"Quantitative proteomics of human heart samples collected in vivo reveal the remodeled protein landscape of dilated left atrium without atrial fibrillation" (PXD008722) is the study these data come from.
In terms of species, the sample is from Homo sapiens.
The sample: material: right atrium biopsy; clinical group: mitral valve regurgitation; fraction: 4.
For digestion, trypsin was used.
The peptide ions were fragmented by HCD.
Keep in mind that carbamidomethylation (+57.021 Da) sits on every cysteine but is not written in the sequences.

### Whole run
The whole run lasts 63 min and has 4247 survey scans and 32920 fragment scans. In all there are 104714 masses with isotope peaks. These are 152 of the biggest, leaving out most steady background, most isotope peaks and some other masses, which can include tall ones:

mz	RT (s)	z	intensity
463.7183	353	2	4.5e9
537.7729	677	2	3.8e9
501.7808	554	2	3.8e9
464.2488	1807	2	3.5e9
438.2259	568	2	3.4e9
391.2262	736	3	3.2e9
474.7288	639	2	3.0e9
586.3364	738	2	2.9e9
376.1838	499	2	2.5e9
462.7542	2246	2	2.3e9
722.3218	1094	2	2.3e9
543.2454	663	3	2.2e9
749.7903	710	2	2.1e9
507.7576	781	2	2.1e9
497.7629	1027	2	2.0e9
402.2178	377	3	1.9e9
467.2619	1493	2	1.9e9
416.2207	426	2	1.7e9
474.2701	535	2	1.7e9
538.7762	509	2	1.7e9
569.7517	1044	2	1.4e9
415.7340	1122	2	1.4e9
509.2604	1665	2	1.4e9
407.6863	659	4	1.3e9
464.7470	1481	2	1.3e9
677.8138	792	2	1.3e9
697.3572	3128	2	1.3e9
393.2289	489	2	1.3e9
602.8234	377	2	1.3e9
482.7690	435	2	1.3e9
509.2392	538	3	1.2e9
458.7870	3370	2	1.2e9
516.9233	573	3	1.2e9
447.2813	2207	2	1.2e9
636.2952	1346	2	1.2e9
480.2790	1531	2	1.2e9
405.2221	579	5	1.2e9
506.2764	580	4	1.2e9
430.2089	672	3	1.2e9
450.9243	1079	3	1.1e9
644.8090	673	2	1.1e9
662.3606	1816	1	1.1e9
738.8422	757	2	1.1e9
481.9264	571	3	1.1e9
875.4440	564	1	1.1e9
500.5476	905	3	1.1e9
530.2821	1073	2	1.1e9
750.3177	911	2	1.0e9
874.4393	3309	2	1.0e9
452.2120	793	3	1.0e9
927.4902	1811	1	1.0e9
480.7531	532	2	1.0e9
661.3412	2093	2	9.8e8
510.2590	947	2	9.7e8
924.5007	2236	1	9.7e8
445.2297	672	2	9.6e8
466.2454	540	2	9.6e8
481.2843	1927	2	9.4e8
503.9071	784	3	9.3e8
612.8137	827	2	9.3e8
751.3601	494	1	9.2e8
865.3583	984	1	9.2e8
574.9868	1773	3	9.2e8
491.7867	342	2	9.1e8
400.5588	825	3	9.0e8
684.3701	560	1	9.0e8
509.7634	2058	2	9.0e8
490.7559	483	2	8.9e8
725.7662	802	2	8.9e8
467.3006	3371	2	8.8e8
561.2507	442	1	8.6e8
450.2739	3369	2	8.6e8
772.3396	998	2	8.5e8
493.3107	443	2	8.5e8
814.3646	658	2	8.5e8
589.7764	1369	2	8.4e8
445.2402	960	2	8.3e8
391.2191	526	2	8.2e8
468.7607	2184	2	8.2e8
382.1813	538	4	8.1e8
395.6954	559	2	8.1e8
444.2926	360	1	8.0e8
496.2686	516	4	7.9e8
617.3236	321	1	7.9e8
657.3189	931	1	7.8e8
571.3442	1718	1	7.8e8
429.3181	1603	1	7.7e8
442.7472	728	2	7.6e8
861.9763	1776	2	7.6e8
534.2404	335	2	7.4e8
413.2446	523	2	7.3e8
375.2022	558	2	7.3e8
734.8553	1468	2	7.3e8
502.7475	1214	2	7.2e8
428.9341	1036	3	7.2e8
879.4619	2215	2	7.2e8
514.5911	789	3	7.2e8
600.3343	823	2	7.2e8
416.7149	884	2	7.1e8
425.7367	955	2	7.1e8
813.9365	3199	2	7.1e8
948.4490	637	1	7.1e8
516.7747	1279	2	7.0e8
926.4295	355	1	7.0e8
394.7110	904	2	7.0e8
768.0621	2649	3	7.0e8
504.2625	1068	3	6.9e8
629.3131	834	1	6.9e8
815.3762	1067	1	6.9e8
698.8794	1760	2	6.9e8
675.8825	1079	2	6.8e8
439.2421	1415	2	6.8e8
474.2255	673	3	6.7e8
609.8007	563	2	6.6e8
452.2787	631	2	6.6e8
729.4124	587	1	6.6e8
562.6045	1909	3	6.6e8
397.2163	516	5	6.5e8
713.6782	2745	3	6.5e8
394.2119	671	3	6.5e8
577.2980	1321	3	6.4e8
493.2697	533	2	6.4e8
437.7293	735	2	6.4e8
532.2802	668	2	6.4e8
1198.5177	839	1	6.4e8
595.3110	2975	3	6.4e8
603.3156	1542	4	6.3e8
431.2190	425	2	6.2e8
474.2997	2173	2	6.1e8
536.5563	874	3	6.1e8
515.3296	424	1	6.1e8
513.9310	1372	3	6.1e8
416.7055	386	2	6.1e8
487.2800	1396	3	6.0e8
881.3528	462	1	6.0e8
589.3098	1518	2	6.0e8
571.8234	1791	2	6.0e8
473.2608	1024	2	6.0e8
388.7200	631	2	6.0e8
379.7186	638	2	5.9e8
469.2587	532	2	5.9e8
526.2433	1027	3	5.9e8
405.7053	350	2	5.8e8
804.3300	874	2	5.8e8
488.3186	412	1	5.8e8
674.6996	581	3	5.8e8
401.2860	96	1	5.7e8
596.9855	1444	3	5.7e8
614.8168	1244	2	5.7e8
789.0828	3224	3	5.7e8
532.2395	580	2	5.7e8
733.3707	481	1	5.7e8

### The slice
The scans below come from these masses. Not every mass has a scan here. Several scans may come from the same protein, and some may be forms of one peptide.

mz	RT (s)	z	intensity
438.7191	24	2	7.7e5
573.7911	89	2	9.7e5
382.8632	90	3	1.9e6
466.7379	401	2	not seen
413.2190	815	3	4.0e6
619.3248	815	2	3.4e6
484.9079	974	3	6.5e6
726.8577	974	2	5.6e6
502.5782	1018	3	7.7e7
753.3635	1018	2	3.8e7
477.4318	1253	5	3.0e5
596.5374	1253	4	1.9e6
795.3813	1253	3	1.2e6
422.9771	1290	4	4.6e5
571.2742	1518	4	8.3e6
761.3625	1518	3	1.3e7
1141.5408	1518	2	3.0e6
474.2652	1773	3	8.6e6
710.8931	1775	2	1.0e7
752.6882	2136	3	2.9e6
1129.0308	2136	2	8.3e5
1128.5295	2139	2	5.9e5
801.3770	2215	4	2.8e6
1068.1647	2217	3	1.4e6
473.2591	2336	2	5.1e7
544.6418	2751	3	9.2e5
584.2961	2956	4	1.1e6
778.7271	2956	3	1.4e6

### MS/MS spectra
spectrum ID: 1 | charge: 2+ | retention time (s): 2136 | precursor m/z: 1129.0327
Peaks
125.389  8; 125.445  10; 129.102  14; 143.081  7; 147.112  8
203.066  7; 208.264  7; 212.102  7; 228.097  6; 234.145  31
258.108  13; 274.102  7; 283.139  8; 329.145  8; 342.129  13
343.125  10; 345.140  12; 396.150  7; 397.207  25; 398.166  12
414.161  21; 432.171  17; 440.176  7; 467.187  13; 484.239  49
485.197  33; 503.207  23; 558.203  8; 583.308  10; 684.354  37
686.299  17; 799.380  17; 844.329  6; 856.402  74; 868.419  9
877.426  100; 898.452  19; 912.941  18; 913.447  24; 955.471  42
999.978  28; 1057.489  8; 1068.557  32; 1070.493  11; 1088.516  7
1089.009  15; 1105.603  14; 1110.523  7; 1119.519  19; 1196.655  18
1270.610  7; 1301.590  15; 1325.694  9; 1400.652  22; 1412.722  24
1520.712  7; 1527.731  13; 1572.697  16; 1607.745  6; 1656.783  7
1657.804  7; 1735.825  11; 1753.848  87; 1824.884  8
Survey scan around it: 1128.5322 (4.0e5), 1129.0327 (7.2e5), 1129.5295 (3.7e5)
Fragment annotation: y1-H2O (129.102) | b2 (143.081) | y1 (147.112) | int. DS (203.066) | y2 (234.145) | b3 (258.108) | int. ADS (274.102) | int. PED (342.129) | b4 (345.140) | y3 (397.207) | b5-H2O (414.161) | b5 (432.171) | y4 (484.239) | b6-H2O (485.197) | b6 (503.207) | int. PEDSE (558.203) | y5 (583.308) | y6 (684.354) | int. PEDSEK (686.299) | y7 (799.380) | b9 (844.329) | y8 (856.402) | y16-H2O(2+) (868.419) | y16(2+) (877.426) | y17(2+) (912.941) | y17(2+) 13C (913.447) | y9 (955.471) | y19(2+) (999.978) | y20(2+) (1057.489) | y10 (1068.557) | prec-H2O(2+) (1119.519) | y11 (1196.655) | b13 (1301.590) | y12 (1325.694) | b14 (1400.652) | y13 (1412.722) | b16 (1572.697) | y15 (1656.783) | y16-H2O (1735.825) | y16 (1753.848) | y17 (1824.884)
Proposed peptide: AADSSAPEDSEKLVGDTVSYSK isolated at M+1
Posterior probability: 99%
Protein: Sodium-dependent phosphate transporter 2 (SLC20A2, Q08357)

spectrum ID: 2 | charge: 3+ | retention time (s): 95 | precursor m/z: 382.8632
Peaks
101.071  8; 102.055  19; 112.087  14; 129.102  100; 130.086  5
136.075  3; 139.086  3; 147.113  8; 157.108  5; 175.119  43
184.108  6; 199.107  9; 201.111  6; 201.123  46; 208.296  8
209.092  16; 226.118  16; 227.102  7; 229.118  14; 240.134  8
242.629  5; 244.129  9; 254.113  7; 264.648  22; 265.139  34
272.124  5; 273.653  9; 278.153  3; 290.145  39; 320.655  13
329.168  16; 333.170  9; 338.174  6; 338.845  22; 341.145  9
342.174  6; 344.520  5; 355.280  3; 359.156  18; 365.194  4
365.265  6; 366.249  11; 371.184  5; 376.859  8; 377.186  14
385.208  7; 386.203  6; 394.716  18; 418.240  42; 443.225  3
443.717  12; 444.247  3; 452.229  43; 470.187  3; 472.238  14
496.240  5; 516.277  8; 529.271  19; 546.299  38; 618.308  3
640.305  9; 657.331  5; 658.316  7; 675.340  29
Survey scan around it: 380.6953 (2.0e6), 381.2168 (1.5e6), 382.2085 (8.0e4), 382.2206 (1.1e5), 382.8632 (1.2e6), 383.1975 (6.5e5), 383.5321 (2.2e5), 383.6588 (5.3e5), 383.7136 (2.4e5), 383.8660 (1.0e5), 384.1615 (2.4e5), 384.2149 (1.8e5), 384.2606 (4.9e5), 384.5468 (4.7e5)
Fragment annotation: Imm-Q (101.071) | Imm-E (102.055) | Imm-R-NH3 (112.087) | y1-H2O (157.108) | y1 (175.119) | y3-NH3(2+) (201.111) | int. DL-CO (201.123) | b2-H2O (226.118) | b2-NH3 (227.102) | int. DL (229.118) | b2 (244.129) | y4-H2O(2+) (264.648) | y4-NH3(2+) (265.139) | y4(2+) (273.653) | y2 (290.145) | y5-H2O(2+) (329.168) | y5(2+) (338.174) | b3-H2O (341.145) | y8(3+) (344.520) | b3 (359.156) | prec-H2O(3+) (376.859) | prec-NH3(3+) (377.186) | y6-NH3(2+) (386.203) | y6(2+) (394.716) | y3 (418.240) | y7-H2O(2+) (443.225) | y7-NH3(2+) (443.717) | a4 (444.247) | y7(2+) (452.229) | b4 (472.238) | y8(2+) (516.277) | y4-NH3 (529.271) | y4 (546.299) | y5-H2O (657.331) | y5-NH3 (658.316) | y5 (675.340)
Proposed peptide: DKDLEQKDR
Posterior probability: 99%
Protein: Microtubule-associated protein 1A (MAP1A, P78559)

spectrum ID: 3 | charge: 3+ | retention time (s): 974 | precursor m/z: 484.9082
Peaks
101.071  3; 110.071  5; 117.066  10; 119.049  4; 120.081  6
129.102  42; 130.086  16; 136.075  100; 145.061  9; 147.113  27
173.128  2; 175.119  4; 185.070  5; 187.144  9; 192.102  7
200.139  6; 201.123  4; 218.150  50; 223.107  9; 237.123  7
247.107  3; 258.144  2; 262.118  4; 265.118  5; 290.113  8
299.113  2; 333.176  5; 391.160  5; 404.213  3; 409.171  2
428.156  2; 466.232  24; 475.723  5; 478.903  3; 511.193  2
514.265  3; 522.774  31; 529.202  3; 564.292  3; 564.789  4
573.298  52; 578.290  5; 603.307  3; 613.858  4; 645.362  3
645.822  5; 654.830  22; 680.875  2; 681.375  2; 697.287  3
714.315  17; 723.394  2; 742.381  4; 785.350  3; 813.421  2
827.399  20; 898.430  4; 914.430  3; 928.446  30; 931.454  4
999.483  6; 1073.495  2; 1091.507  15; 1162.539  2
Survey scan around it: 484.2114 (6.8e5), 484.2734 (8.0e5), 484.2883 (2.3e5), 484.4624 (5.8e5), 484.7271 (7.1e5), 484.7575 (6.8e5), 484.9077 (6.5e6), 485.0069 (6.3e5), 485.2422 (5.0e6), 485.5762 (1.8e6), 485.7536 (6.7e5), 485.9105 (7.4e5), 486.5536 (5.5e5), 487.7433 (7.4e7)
Fragment annotation: Imm-Q (101.071) | a2 (117.066) | y1-H2O (129.102) | y1-NH3 (130.086) | Imm-Y (136.075) | b2 (145.061) | y1 (147.113) | y2-H2O (200.139) | y2-NH3 (201.123) | y2 (218.150) | int. YT-CO (237.123) | int. YT-H2O (247.107) | int. YT (265.118) | b3-H2O (290.113) | y3 (333.176) | b4-H2O (391.160) | y4 (404.213) | b4 (409.171) | y9(2+) (466.232) | prec-H2O(3+) (478.903) | y5-H2O (514.265) | y10(2+) (522.774) | y11-H2O(2+) (564.292) | y11-NH3(2+) (564.789) | y11(2+) (573.298) | y6 (603.307) | y12-H2O(2+) (645.822) | y12(2+) (654.830) | y9-NH3 (914.430) | y9 (931.454)
Proposed peptide: GSYTIGRDAQADAK
Posterior probability: 99%
Protein: BTB/POZ domain-containing protein KCTD12 (KCTD12, Q96CX2)

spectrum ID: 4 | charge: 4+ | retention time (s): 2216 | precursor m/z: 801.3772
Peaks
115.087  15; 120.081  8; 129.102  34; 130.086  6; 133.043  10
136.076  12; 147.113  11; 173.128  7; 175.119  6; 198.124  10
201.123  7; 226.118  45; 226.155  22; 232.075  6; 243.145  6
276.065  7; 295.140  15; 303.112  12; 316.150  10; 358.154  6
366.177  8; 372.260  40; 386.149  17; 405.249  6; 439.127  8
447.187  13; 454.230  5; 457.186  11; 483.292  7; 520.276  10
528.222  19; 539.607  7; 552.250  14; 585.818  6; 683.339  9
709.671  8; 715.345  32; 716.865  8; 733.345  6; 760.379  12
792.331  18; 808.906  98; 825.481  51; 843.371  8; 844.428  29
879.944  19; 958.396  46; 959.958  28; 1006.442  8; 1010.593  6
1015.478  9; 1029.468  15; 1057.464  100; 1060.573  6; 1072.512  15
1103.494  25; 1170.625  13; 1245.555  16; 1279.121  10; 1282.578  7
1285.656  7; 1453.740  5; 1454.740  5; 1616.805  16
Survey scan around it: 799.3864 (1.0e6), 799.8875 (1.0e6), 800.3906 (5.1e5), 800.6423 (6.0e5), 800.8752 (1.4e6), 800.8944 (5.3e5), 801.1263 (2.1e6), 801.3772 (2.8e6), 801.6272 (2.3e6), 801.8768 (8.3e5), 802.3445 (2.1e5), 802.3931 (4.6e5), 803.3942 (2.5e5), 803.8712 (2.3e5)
Fragment annotation: Imm-F (120.081) | y1-H2O (129.102) | y1-NH3 (130.086) | Imm-C(cam) (133.043) | Imm-Y (136.076) | y1 (147.113) | int. PQ-CO (198.124) | int. PQ (226.118) | int. KP (226.155) | int. CA (232.075) | int. CD (276.065) | int. CAA (303.112) | y3 (372.260) | int. PQC (386.149) | b3 (405.249) | int. DYC (439.127) | int. PSFD (447.187) | int. PQVE (454.230) | int. PQCA (457.186) | y4-H2O (483.292) | b4 (520.276) | int. PQCAA (528.222) | y14(3+) (539.607) | y10(2+) (585.818) | b5 (683.339) | y19(3+) (715.345) | y12(2+) (716.865) | y13(2+) (760.379) | y14(2+) (808.906) | y7 (825.481) | b6 (843.371) | y15(2+) (844.428) | y16(2+) (879.944) | b7 (958.396) | y17(2+) (959.958) | y9 (1010.593) | y18-NH3(2+) (1015.478) | a8 (1029.468) | b8 (1057.464) | y19(2+) (1072.512) | y10 (1170.625) | b10 (1282.578) | y11 (1285.656) | y14 (1616.805)
Proposed peptide: KLYDYCDVPQCAAPSFDCGKPQVEPKK isolated at M+2
Posterior probability: 99%
Protein: Plasminogen (PLG, P00747)

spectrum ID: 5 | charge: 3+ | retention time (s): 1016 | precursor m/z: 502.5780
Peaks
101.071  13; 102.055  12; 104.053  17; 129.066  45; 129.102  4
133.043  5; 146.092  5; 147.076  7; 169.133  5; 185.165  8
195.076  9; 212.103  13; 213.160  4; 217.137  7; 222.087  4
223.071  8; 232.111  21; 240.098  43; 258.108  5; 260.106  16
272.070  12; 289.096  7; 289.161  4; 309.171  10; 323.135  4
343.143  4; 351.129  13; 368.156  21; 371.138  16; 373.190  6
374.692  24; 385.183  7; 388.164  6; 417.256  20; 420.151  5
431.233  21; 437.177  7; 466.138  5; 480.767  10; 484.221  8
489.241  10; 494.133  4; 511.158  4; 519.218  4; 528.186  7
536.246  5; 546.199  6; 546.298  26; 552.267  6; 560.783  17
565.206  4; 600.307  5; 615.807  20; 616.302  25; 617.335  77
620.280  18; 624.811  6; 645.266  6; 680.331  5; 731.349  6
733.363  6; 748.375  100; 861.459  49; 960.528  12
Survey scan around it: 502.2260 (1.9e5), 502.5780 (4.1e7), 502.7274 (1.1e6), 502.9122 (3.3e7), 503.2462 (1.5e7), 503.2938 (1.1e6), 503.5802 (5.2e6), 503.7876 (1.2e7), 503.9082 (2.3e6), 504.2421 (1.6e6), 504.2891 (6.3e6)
Fragment annotation: Imm-Q (101.071) | a1 (102.055) | Imm-M (104.053) | y1-H2O (129.102) | Imm-C(cam) (133.043) | int. VI-CO (185.165) | int. VI (213.160) | int. CV-CO (232.111) | b2-H2O (240.098) | b2 (258.108) | int. CV (260.106) | int. QC (289.096) | y5(2+) (309.171) | b3-H2O (368.156) | int. CVI (373.190) | y6(2+) (374.692) | int. QCV (388.164) | y3 (417.256) | y7(2+) (431.233) | y8(2+) (480.767) | b4-H2O (528.186) | b4 (546.199) | y4 (546.298) | y9-NH3(2+) (552.267) | y9(2+) (560.783) | y5-NH3 (600.307) | y10-H2O(2+) (615.807) | y10-NH3(2+) (616.302) | y5 (617.335) | y10(2+) (624.811) | b5 (645.266) | y11-NH3(2+) (680.331) | y6-NH3 (731.349) | y6 (748.375) | y7 (861.459) | y8 (960.528)
Proposed peptide: EQQCVIMAENRK
Posterior probability: 99%
Protein: Plasminogen (PLG, P00747) (or a close relative)

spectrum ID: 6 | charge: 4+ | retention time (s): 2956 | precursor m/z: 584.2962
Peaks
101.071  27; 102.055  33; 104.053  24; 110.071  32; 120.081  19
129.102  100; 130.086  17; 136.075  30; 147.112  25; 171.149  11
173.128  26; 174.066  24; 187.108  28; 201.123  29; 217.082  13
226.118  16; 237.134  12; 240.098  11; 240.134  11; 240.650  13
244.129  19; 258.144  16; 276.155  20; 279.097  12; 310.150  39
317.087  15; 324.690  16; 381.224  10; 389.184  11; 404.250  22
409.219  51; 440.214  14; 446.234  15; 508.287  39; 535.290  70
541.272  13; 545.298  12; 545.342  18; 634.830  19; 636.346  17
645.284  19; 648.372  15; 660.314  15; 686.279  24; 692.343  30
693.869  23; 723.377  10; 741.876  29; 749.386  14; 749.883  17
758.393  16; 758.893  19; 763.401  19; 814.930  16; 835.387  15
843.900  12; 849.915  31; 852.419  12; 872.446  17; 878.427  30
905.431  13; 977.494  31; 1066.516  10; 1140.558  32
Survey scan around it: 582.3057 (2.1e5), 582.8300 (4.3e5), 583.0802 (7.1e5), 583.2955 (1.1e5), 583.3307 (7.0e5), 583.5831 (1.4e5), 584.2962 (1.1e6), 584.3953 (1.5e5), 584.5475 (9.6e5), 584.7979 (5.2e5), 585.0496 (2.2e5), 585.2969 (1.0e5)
Fragment annotation: Imm-Q (101.071) | Imm-E (102.055) | Imm-M (104.053) | Imm-H (110.071) | y1-H2O (129.102) | y1-NH3 (130.086) | Imm-Y (136.075) | y1 (147.112) | int. SE (217.082) | int. HV (237.134) | int. DK (244.129) | y2-H2O (258.144) | y2 (276.155) | b3 (310.150) | y5(2+) (324.690) | a4 (381.224) | int. MKE (389.184) | y3 (404.250) | b4 (409.219) | b5 (508.287) | y4 (535.290) | y18(4+) (541.272) | y10(2+) (634.830) | b6 (636.346) | y5 (648.372) | y11(2+) (692.343) | b7 (723.377) | y12(2+) (741.876) | y6 (763.401) | b8-NH3 (835.387) | b15(2+) (843.900) | y14(2+) (849.915) | b8 (852.419) | y7 (878.427) | y15-NH3(2+) (905.431) | y8 (977.494) | b10 (1066.516) | y9 (1140.558)
Proposed peptide: ATHVVQSEVDKYVDDIMKEK
Posterior probability: 99%
Protein: ELMO domain-containing protein 2 (ELMOD2, Q8IZ81)

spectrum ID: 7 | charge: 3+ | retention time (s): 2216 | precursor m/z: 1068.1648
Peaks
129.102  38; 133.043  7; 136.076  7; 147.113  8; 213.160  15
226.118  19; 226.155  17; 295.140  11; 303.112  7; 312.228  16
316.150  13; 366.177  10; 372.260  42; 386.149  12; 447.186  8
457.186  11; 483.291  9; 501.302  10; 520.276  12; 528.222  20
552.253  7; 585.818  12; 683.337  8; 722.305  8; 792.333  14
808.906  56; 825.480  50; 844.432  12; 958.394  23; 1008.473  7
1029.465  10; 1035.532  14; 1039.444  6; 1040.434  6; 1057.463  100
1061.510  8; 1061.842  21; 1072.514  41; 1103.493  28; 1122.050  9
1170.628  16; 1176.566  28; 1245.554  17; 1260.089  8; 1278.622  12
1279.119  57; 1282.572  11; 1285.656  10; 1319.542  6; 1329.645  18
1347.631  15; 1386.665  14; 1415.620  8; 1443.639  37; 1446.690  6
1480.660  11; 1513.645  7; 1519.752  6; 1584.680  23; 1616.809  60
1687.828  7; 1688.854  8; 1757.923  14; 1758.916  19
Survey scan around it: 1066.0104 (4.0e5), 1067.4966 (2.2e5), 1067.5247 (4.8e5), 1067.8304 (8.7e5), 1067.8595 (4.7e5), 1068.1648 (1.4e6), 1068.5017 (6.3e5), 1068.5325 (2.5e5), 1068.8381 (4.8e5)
Fragment annotation: y1-H2O (129.102) | Imm-C(cam) (133.043) | Imm-Y (136.076) | y1 (147.113) | int. PQ (226.118) | int. KP (226.155) | int. CAA (303.112) | y3 (372.260) | int. PQC (386.149) | int. PSFD (447.186) | int. PQCA (457.186) | y4-H2O (483.291) | y4 (501.302) | b4 (520.276) | int. PQCAA (528.222) | y10(2+) (585.818) | b5 (683.337) | y14(2+) (808.906) | y7 (825.480) | y15(2+) (844.432) | b7 (958.394) | a8 (1029.465) | b8-NH3 (1040.434) | b8 (1057.463) | y19(2+) (1072.514) | y20(2+) (1122.050) | y10 (1170.628) | b10 (1282.572) | y11 (1285.656) | b12 (1513.645) | y13 (1519.752) | b13 (1584.680) | y14 (1616.809)
Proposed peptide: KLYDYCDVPQCAAPSFDCGKPQVEPKK isolated at M+2
Posterior probability: 99%
Protein: Plasminogen (PLG, P00747)

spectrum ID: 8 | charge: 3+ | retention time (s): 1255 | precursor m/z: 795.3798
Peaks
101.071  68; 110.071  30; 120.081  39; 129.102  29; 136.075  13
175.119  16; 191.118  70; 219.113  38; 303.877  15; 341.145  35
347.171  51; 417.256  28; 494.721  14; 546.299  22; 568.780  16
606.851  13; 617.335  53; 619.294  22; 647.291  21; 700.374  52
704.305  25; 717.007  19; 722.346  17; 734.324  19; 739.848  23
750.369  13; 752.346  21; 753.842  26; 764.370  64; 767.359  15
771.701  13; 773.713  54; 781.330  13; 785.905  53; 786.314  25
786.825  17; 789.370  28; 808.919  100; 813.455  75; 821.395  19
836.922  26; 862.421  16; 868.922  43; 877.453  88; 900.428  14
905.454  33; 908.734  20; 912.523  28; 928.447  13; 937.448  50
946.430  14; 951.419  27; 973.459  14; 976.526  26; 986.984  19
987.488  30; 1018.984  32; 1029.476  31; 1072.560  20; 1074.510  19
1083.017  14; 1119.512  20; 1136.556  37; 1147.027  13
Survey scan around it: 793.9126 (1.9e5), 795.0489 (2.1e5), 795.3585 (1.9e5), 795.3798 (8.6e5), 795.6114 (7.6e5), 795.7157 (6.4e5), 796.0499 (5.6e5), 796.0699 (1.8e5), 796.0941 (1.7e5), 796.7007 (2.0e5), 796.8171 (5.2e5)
Fragment annotation: Imm-Q (101.071) | Imm-H (110.071) | Imm-F (120.081) | y1-H2O (129.102) | Imm-Y (136.075) | a2 (191.118) | b2 (219.113) | b3 (347.171) | y3 (417.256) | y4 (546.299) | y9(2+) (568.780) | y5 (617.335) | a5 (619.294) | b5 (647.291) | y6-CH4SO (700.374) | b11(2+) (704.305) | y17(3+) (722.346) | b6 (734.324) | b12(2+) (753.842) | y6 (764.370) | prec-CH4SO(3+) (773.713) | prec-NH3(3+) (789.370) | y7-CH4SO (813.455) | y14-CH4SO(2+) (836.922) | b7 (862.421) | y14(2+) (868.922) | y7 (877.453) | y15-CH4SO(2+) (905.454) | y8-CH4SO (912.523) | y15-H2O(2+) (928.447) | y15(2+) (937.448) | b8-H2O (973.459) | y8 (976.526) | y16-CH4SO(2+) (986.984) | y16-CH4SO(2+) 13C (987.488) | y16(2+) (1018.984) | y9-CH4SO (1072.560) | y17-NH3(2+) (1074.510) | y17(2+) (1083.017) | b9 (1119.512) | y9 (1136.556)
Proposed peptide: AFQYHSKEQQCVIM[+15.9949]AENRK isolated at M+1
Posterior probability: 99%
Protein: Plasminogen (PLG, P00747) (or a close relative)

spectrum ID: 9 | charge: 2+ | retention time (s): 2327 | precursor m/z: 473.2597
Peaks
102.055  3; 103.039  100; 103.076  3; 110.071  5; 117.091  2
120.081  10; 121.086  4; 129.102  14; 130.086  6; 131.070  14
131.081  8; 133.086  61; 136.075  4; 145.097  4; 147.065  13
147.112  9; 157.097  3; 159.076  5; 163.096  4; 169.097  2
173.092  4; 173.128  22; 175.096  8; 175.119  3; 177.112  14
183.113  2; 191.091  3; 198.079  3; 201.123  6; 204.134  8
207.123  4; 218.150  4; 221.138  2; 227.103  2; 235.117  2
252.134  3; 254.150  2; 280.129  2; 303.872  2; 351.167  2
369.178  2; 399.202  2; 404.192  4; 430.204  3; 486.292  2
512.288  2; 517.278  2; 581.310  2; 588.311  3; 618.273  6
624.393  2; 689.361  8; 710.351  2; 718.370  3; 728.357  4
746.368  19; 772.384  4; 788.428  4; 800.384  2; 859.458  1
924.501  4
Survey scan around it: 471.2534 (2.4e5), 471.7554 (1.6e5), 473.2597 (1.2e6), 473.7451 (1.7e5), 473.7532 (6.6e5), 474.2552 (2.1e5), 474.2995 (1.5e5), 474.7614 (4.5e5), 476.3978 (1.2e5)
Fragment annotation: y1 (175.119) | b2-NH3 (183.113) | y5 (517.278) | y6 (588.311) | y8-H2O (728.357) | y8 (746.368) | y9-NH3 (800.384)
Proposed peptide: KASAASASPR
Posterior probability: 85%
Protein: Golgi-associated RAB2 interactor protein 5B (GARIN5B, Q8N5Q1)

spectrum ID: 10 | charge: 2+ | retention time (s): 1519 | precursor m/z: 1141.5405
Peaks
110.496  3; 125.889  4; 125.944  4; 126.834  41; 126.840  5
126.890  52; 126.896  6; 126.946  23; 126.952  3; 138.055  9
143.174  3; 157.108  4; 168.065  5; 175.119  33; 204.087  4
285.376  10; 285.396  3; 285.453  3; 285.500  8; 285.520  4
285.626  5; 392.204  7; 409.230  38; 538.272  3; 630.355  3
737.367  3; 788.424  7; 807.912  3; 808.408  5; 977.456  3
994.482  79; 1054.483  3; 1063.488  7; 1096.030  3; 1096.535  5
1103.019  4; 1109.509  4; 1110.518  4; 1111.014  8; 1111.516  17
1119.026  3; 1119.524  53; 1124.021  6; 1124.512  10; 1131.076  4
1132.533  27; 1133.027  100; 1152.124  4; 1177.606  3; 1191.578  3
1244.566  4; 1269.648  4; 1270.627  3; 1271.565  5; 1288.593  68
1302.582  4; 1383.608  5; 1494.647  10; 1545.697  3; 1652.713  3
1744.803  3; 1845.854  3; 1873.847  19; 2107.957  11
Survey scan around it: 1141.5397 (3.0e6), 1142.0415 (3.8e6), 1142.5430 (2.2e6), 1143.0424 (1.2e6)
Fragment annotation: y1-H2O (157.108) | y1 (175.119) | y3-NH3 (392.204) | y3 (409.230) | y4 (538.272) | b6 (630.355) | y6 (737.367) | b8 (788.424) | y7 (808.408) | y8 (994.482) | b19(2+) (1054.483) | y19(2+) (1063.488) | y9 (1109.509) | y9 13C (1110.518) | prec-H2O(2+) (1132.533) | prec-NH3(2+) (1133.027) | b12-NH3 (1271.565) | b12 (1288.593) | y12 (1494.647) | b14 (1545.697) | y14 (1652.713) | b16 (1744.803) | a17 (1845.854) | b17 (1873.847) | b19 (2107.957)
Proposed peptide: RATTVTGTPCQDWAAQEPHR
Posterior probability: 99%
Protein: Plasminogen (PLG, P00747)

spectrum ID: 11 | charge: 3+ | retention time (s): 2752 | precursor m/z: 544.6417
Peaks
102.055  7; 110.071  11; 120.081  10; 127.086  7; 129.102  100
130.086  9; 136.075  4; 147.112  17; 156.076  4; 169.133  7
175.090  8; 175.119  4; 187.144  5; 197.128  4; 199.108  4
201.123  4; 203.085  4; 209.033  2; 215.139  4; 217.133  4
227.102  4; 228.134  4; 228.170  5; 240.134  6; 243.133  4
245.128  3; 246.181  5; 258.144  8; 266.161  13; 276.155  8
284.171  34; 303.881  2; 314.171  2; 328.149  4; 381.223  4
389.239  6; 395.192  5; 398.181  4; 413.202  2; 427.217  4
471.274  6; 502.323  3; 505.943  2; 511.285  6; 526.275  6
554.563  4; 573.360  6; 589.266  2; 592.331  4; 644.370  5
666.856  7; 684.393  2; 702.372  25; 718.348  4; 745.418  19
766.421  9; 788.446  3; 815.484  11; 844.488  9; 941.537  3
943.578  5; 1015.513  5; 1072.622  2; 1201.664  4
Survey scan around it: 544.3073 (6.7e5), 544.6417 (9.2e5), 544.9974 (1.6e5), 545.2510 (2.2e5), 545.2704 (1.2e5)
Fragment annotation: Imm-E (102.055) | y1-H2O (129.102) | y1-NH3 (130.086) | y1 (147.112) | b2 (228.170) | y2-H2O (258.144) | y2 (276.155) | int. LEA (314.171) | y3 (389.239) | y4 (502.323) | y13(3+) (511.285) | y5 (573.360) | y10-H2O(2+) (592.331) | y11(2+) (666.856) | y6-H2O (684.393) | y12(2+) (702.372) | y13(2+) (766.421) | y7 (815.484) | y8 (943.578) | y9 (1072.622) | y10 (1201.664)
Proposed peptide: VKAMEEKLEALLEK isolated at M+1
Posterior probability: 99%
Protein: Microtubule-associated protein 1A (MAP1A, P78559)

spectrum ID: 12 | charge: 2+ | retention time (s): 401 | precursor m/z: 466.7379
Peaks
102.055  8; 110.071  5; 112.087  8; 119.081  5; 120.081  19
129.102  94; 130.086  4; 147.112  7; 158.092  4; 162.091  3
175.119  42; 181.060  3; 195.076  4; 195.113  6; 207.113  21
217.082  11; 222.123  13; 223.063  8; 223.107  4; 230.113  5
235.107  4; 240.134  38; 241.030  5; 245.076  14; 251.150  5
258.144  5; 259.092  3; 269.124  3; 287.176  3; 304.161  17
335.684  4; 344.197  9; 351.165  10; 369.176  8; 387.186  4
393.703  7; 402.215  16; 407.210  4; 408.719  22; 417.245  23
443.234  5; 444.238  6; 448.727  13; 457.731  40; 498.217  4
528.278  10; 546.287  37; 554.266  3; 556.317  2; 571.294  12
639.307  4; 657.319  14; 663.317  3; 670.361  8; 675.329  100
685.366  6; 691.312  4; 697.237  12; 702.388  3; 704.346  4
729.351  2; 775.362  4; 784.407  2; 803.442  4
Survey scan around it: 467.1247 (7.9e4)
Fragment annotation: a1 (102.055) | Imm-R-NH3 (112.087) | y1-NH3 (158.092) | y1 (175.119) | b2-H2O (240.134) | b2 (258.144) | int. EE (259.092) | y2 (304.161) | b3-H2O (369.176) | b3 (387.186) | y6-NH3(2+) (393.703) | y6(2+) (402.215) | y3 (417.245) | prec-H2O(2+) (457.731) | b4-H2O (498.217) | y4-H2O (528.278) | y4 (546.287) | y5-H2O (657.319) | y5 (675.329)
Proposed peptide: EKEELER
Posterior probability: 90%

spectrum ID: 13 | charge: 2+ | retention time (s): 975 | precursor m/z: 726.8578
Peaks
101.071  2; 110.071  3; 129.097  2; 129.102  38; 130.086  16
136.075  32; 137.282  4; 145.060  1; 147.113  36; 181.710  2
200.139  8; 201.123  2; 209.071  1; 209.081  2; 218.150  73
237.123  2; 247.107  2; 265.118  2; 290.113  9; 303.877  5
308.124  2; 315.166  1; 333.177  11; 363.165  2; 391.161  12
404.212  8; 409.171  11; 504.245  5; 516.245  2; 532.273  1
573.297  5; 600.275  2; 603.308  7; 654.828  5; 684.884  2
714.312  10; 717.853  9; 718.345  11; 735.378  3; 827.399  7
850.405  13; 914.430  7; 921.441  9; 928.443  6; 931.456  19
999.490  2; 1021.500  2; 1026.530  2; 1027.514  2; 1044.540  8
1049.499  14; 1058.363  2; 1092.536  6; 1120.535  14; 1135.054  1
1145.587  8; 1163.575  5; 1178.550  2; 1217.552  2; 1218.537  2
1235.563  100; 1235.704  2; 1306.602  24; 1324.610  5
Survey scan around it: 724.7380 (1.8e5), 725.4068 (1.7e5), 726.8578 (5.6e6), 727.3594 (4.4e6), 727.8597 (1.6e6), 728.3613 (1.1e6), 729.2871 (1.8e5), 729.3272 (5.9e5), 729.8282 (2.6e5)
Same neutral mass as scan 3, in a different charge state and at about the same time. Recurring here: that scan's y1, y2, y3, y4, y6, y9, y11(2+) and y12(2+).
Fragment annotation: Imm-Q (101.071) | y1-H2O (129.102) | y1-NH3 (130.086) | Imm-Y (136.075) | b2 (145.060) | y1 (147.113) | y2-H2O (200.139) | y2-NH3 (201.123) | y2 (218.150) | int. YT-CO (237.123) | int. YT-H2O (247.107) | int. YT (265.118) | b3-H2O (290.113) | b3 (308.124) | y3-H2O (315.166) | y3 (333.177) | b4-H2O (391.161) | y4 (404.212) | b4 (409.171) | b5-H2O (504.245) | b10-H2O(2+) (516.245) | y5 (532.273) | y11(2+) (573.297) | y6 (603.308) | y12(2+) (654.828) | prec-H2O(2+) (717.853) | b7 (735.378) | b8 (850.405) | y9-NH3 (914.430) | b9 (921.441) | y9 (931.456) | a10 (1021.500) | y10-H2O (1026.530) | y10-NH3 (1027.514) | y10 (1044.540) | b10 (1049.499) | a11 (1092.536) | b11 (1120.535) | y11 (1145.587) | b12-H2O (1217.552) | b12-NH3 (1218.537) | b12 (1235.563) | b13 (1306.602)
Proposed peptide: GSYTIGRDAQADAK
Posterior probability: 99%
Protein: BTB/POZ domain-containing protein KCTD12 (KCTD12, Q96CX2)

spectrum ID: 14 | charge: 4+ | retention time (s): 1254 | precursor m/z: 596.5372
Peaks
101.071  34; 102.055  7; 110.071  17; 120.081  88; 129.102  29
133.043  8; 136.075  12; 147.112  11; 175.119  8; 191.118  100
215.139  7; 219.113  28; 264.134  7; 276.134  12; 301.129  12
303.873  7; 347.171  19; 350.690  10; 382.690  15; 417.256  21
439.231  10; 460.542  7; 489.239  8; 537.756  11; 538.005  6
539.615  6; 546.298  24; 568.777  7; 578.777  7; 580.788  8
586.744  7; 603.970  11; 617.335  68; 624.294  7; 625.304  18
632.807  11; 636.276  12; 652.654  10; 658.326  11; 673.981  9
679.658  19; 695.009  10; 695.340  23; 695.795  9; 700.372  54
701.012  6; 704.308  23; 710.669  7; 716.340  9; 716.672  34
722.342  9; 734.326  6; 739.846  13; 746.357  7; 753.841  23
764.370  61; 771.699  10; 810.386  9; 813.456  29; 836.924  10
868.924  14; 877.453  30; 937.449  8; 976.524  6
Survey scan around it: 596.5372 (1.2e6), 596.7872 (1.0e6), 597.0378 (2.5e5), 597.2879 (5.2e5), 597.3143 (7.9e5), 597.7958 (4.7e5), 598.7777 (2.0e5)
Relative to scan 5, the neutral mass is about 877.41 Da heavier. The peaks in common include that scan's y3, y4 and y5.
Fragment annotation: Imm-Q (101.071) | Imm-E (102.055) | Imm-H (110.071) | Imm-F (120.081) | y1-H2O (129.102) | Imm-C(cam) (133.043) | Imm-Y (136.075) | y1 (147.112) | a2 (191.118) | b2 (219.113) | int. FQ (276.134) | int. YH (301.129) | b3 (347.171) | y6-CH4SO(2+) (350.690) | y6(2+) (382.690) | y3 (417.256) | y7(2+) (439.231) | y4 (546.298) | y9(2+) (568.777) | y18(4+) (578.777) | y5 (617.335) | b10(2+) (624.294) | y15(3+) (625.304) | y10(2+) (632.807) | y16(3+) (679.658) | b11-NH3(2+) (695.795) | y6-CH4SO (700.372) | b11(2+) (704.308) | y17(3+) (722.342) | b6 (734.326) | b12(2+) (753.841) | y6 (764.370) | b13(2+) (810.386) | y7-CH4SO (813.456) | y14-CH4SO(2+) (836.924) | y14(2+) (868.924) | y7 (877.453) | y15(2+) (937.449) | y8 (976.524)
Proposed peptide: AFQYHSKEQQCVIM[+15.9949]AENRK
Posterior probability: 99%
Protein: Plasminogen (PLG, P00747) (or a close relative)

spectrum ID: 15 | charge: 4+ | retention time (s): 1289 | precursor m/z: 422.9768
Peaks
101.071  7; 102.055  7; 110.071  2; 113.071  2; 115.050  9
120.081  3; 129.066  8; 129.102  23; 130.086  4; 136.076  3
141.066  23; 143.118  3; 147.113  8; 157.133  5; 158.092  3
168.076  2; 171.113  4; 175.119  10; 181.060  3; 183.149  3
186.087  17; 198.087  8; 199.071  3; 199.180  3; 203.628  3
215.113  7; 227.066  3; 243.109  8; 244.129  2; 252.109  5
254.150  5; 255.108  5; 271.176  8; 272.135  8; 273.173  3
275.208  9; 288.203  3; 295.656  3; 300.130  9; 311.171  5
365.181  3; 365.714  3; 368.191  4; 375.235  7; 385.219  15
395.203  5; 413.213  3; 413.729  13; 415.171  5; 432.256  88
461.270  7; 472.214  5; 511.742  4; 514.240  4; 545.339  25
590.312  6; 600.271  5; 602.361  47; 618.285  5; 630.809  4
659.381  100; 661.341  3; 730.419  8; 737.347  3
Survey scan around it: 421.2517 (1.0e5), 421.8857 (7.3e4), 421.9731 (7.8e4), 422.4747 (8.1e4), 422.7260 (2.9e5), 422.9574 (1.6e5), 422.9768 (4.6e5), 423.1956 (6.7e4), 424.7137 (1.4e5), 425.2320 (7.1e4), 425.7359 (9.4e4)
Fragment annotation: Imm-E (102.055) | Imm-H (110.071) | y1-H2O (129.102) | y1-NH3 (130.086) | Imm-Y (136.076) | y1 (147.113) | y3(2+) (203.628) | b2 (252.109) | y2 (275.208) | b3 (415.171) | b4 (514.240) | y6 (737.347)
Proposed peptide: NHYVPLKVSEDMKK isolated at M+1
Posterior probability: 85%
Protein: Uveal autoantigen with coiled-coil domains and ankyrin repeats (UACA, Q9BZF9)

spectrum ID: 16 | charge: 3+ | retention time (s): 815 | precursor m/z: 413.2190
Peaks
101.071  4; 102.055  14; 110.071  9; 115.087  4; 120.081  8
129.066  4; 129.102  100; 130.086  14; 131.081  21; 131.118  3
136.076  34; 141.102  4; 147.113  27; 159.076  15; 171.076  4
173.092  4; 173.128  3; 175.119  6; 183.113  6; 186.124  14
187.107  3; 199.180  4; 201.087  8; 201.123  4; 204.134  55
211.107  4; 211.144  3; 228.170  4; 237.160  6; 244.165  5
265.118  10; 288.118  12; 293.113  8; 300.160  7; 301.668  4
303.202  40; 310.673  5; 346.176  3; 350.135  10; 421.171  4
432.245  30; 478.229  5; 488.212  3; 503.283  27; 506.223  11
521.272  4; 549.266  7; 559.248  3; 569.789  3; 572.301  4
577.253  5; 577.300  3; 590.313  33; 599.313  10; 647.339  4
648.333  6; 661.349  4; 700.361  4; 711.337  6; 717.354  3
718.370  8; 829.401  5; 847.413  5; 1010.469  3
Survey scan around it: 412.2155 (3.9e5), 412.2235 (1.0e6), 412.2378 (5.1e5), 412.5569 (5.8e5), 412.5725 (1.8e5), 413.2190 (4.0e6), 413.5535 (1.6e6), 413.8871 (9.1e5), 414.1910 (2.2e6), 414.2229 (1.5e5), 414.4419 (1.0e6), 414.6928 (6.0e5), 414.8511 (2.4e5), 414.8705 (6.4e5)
Fragment annotation: int. GA-CO (101.071) | Imm-E (102.055) | int. GA (129.066) | y1-H2O (129.102) | y1-NH3 (130.086) | int. AS-CO (131.081) | Imm-Y (136.076) | y1 (147.113) | int. AS (159.076) | int. AE-CO (173.092) | y2-H2O (186.124) | y2-NH3 (187.107) | int. AE (201.087) | y2 (204.134) | b2-NH3 (211.144) | b2 (228.170) | int. YE-CO (265.118) | int. SAE (288.118) | int. YE (293.113) | y3 (303.202) | int. YEG (350.135) | int. YEGA (421.171) | y4 (432.245) | int. KYEG (478.229) | y5 (503.283) | y11(2+) (569.789) | y6-H2O (572.301) | b5 (577.300) | y6 (590.313) | b6 (648.333) | y7 (661.349) | y8-H2O (700.361) | b7-H2O (717.354) | y8 (718.370) | y9-H2O (829.401) | y9 (847.413) | y10 (1010.469)
Proposed peptide: VKYEGASAEVGK
Posterior probability: 99%
Protein: Uveal autoantigen with coiled-coil domains and ankyrin repeats (UACA, Q9BZF9)

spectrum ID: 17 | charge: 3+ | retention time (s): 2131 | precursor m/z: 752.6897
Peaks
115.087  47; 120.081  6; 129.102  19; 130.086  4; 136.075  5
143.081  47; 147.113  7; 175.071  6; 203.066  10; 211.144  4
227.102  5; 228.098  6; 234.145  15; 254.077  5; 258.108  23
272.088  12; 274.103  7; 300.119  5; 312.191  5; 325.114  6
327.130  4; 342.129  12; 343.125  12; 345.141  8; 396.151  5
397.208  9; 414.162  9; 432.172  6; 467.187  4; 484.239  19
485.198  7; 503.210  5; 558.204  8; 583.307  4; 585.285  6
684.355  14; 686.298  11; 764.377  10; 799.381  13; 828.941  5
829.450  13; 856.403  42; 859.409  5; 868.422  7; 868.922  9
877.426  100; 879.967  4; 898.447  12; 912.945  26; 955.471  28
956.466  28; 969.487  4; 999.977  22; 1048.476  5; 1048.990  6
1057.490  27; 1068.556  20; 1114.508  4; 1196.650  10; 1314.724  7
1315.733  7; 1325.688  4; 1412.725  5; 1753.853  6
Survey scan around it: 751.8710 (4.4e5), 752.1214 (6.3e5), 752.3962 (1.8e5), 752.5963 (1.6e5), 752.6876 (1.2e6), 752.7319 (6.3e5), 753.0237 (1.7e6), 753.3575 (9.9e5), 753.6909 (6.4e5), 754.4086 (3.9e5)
Fragment annotation: a2 (115.087) | y1-H2O (129.102) | y1-NH3 (130.086) | Imm-Y (136.075) | b2 (143.081) | y1 (147.113) | int. SS (175.071) | int. DS (203.066) | int. PE (227.102) | y2 (234.145) | b3 (258.108) | int. ADS (274.103) | b4-H2O (327.130) | int. PED (342.129) | b4 (345.141) | y3 (397.208) | b5-H2O (414.162) | b5 (432.172) | y4 (484.239) | b6-H2O (485.198) | b6 (503.210) | int. PEDSE (558.204) | y5 (583.307) | y6 (684.355) | int. PEDSEK (686.298) | y14(2+) (764.377) | y7 (799.381) | y8 (856.403) | y16-H2O(2+) (868.422) | y16-NH3(2+) (868.922) | y16(2+) (877.426) | y17(2+) (912.945) | y9 (955.471) | y18(2+) (956.466) | y19(2+) (999.977) | y20-H2O(2+) (1048.476) | y20(2+) (1057.490) | y10 (1068.556) | y11 (1196.650) | y12 (1325.688) | y13 (1412.725) | y16 (1753.853)
Proposed peptide: AADSSAPEDSEKLVGDTVSYSK
Posterior probability: 99%
Protein: Sodium-dependent phosphate transporter 2 (SLC20A2, Q08357)

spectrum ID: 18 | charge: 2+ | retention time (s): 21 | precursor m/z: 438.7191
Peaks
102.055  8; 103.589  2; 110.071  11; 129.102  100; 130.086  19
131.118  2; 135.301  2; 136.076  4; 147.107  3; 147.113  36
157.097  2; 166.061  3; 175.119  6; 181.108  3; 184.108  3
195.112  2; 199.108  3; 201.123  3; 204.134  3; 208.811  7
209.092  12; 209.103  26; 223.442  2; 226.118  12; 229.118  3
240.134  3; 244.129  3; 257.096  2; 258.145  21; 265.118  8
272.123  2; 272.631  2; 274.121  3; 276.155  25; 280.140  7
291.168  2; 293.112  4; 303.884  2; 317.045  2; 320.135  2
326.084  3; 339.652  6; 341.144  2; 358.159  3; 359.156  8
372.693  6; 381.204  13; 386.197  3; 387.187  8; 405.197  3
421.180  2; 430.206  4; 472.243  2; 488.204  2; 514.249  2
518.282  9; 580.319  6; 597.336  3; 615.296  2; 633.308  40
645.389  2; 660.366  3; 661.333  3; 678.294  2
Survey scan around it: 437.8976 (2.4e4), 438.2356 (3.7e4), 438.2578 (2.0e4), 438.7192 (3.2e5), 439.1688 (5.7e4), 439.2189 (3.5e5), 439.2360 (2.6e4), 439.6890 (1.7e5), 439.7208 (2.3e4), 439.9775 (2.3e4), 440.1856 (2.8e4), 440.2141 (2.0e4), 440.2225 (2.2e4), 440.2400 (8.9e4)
Fragment annotation: Imm-E (102.055) | y1-H2O (129.102) | y1-NH3 (130.086) | y1 (147.113) | int. DL-CO (201.123) | b2-H2O (226.118) | int. DL (229.118) | b2 (244.129) | y2-H2O (258.145) | y2 (276.155) | b3-H2O (341.144) | int. DLE (358.159) | b3 (359.156) | y6-NH3(2+) (372.693) | y6(2+) (381.204) | y3-H2O (387.187) | y3 (405.197) | prec-NH3(2+) (430.206) | b4 (472.243) | y4 (518.282) | y5-H2O (615.296) | y5 (633.308)
Proposed peptide: DKDLEEK
Posterior probability: 99%
Protein: Microtubule-associated protein 1A (MAP1A, P78559)

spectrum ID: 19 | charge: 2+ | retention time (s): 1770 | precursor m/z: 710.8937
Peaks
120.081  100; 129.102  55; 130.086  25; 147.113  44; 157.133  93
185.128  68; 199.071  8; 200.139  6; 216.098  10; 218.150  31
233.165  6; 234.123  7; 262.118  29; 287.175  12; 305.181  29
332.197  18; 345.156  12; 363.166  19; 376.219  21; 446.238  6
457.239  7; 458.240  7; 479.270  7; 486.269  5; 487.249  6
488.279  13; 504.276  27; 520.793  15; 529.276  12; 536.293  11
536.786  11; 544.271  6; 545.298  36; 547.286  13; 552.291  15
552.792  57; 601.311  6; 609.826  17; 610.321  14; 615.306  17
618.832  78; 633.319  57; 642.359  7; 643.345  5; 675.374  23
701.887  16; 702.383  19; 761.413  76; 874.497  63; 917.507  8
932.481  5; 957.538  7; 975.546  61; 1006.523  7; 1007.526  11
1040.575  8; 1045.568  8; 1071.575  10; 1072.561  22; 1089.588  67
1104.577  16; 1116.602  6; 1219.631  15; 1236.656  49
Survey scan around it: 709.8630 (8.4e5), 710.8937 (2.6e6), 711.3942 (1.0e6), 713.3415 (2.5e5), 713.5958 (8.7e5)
Fragment annotation: Imm-F (120.081) | y1-H2O (129.102) | y1-NH3 (130.086) | y1 (147.113) | a2 (157.133) | b2 (185.128) | y2-H2O (200.139) | int. NT (216.098) | y2 (218.150) | int. FN-CO (234.123) | int. FN (262.118) | y3-H2O (287.175) | y3 (305.181) | b3 (332.197) | int. FNT-H2O (345.156) | int. FNT (363.166) | y4 (376.219) | b4 (446.238) | int. KEQA (457.239) | y9-H2O(2+) (479.270) | y5-H2O (486.269) | y5-NH3 (487.249) | y9(2+) (488.279) | y5 (504.276) | b5-H2O (529.276) | y10-H2O(2+) (536.293) | y10-NH3(2+) (536.786) | y10(2+) (545.298) | b5 (547.286) | y11-H2O(2+) (609.826) | y11-NH3(2+) (610.321) | y6-H2O (615.306) | y11(2+) (618.832) | y6 (633.319) | b6-H2O (642.359) | b6-NH3 (643.345) | y12(2+) (675.374) | prec-H2O(2+) (701.887) | prec-NH3(2+) (702.383) | y7 (761.413) | y8 (874.497) | b8 (917.507) | y9-H2O (957.538) | y9 (975.546) | b9 (1045.568) | y10-H2O (1071.575) | y10-NH3 (1072.561) | y10 (1089.588) | b10 (1116.602) | y11-NH3 (1219.631) | y11 (1236.656)
Proposed peptide: ALFNTLKEQASAK
Posterior probability: 99%
Protein: Armadillo repeat-containing X-linked protein 1 (ARMCX1, Q9P291)

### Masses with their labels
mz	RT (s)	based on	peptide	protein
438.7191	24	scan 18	DKDLEEK	MAP1A
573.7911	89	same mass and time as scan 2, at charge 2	DKDLEQKDR	MAP1A
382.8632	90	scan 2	DKDLEQKDR	MAP1A
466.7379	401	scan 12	EKEELER	-
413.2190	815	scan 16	VKYEGASAEVGK	UACA
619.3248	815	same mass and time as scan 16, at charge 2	VKYEGASAEVGK	UACA
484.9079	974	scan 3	GSYTIGRDAQADAK	KCTD12
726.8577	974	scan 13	GSYTIGRDAQADAK	KCTD12
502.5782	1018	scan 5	EQQCVIMAENRK	PLG (or a close relative)
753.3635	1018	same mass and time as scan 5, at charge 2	EQQCVIMAENRK	PLG (or a close relative)
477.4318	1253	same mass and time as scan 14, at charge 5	AFQYHSKEQQCVIM[+15.9949]AENRK	PLG (or a close relative)
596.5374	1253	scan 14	AFQYHSKEQQCVIM[+15.9949]AENRK	PLG (or a close relative)
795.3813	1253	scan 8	AFQYHSKEQQCVIM[+15.9949]AENRK isolated at M+1	PLG (or a close relative)
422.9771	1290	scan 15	NHYVPLKVSEDMKK isolated at M+1	UACA
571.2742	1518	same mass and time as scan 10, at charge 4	RATTVTGTPCQDWAAQEPHR	PLG
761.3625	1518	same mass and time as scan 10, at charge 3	RATTVTGTPCQDWAAQEPHR	PLG
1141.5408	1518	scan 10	RATTVTGTPCQDWAAQEPHR	PLG
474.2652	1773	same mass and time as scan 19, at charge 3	ALFNTLKEQASAK	ARMCX1
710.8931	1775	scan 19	ALFNTLKEQASAK	ARMCX1
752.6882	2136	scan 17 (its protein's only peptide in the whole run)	AADSSAPEDSEKLVGDTVSYSK	SLC20A2 (rests on one peptide)
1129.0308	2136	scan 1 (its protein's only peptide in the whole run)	AADSSAPEDSEKLVGDTVSYSK isolated at M+1	SLC20A2 (rests on one peptide)
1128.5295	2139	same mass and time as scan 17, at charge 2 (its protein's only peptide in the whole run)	AADSSAPEDSEKLVGDTVSYSK	SLC20A2 (rests on one peptide)
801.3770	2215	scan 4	KLYDYCDVPQCAAPSFDCGKPQVEPKK isolated at M+2	PLG
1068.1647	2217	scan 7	KLYDYCDVPQCAAPSFDCGKPQVEPKK isolated at M+2	PLG
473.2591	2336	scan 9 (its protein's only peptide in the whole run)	KASAASASPR	GARIN5B (rests on one peptide)
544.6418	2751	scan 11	VKAMEEKLEALLEK isolated at M+1	MAP1A
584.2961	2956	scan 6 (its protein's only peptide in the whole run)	ATHVVQSEVDKYVDDIMKEK	ELMOD2 (rests on one peptide)
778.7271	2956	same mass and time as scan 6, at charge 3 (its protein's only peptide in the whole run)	ATHVVQSEVDKYVDDIMKEK	ELMOD2 (rests on one peptide)

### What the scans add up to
- Scans 2, 11 and 18: 3 peptides of Microtubule-associated protein 1A (MAP1A, P78559). These scans cover residues 1433-1439, 1475-1483 and 1604-1617 of its 2803 residues.
- Scans 4, 5, 7, 8, 10 and 14: 4 peptides of Plasminogen (PLG, P00747). These scans cover residues 63-81, 493-512 and 550-576 of its 810 residues. 2 of the peptides could also come from a close relative.
- Scans 15 and 16: 2 peptides of Uveal autoantigen with coiled-coil domains and ankyrin repeats (UACA, Q9BZF9). These scans cover residues 551-562 and 742-755 of its 1416 residues.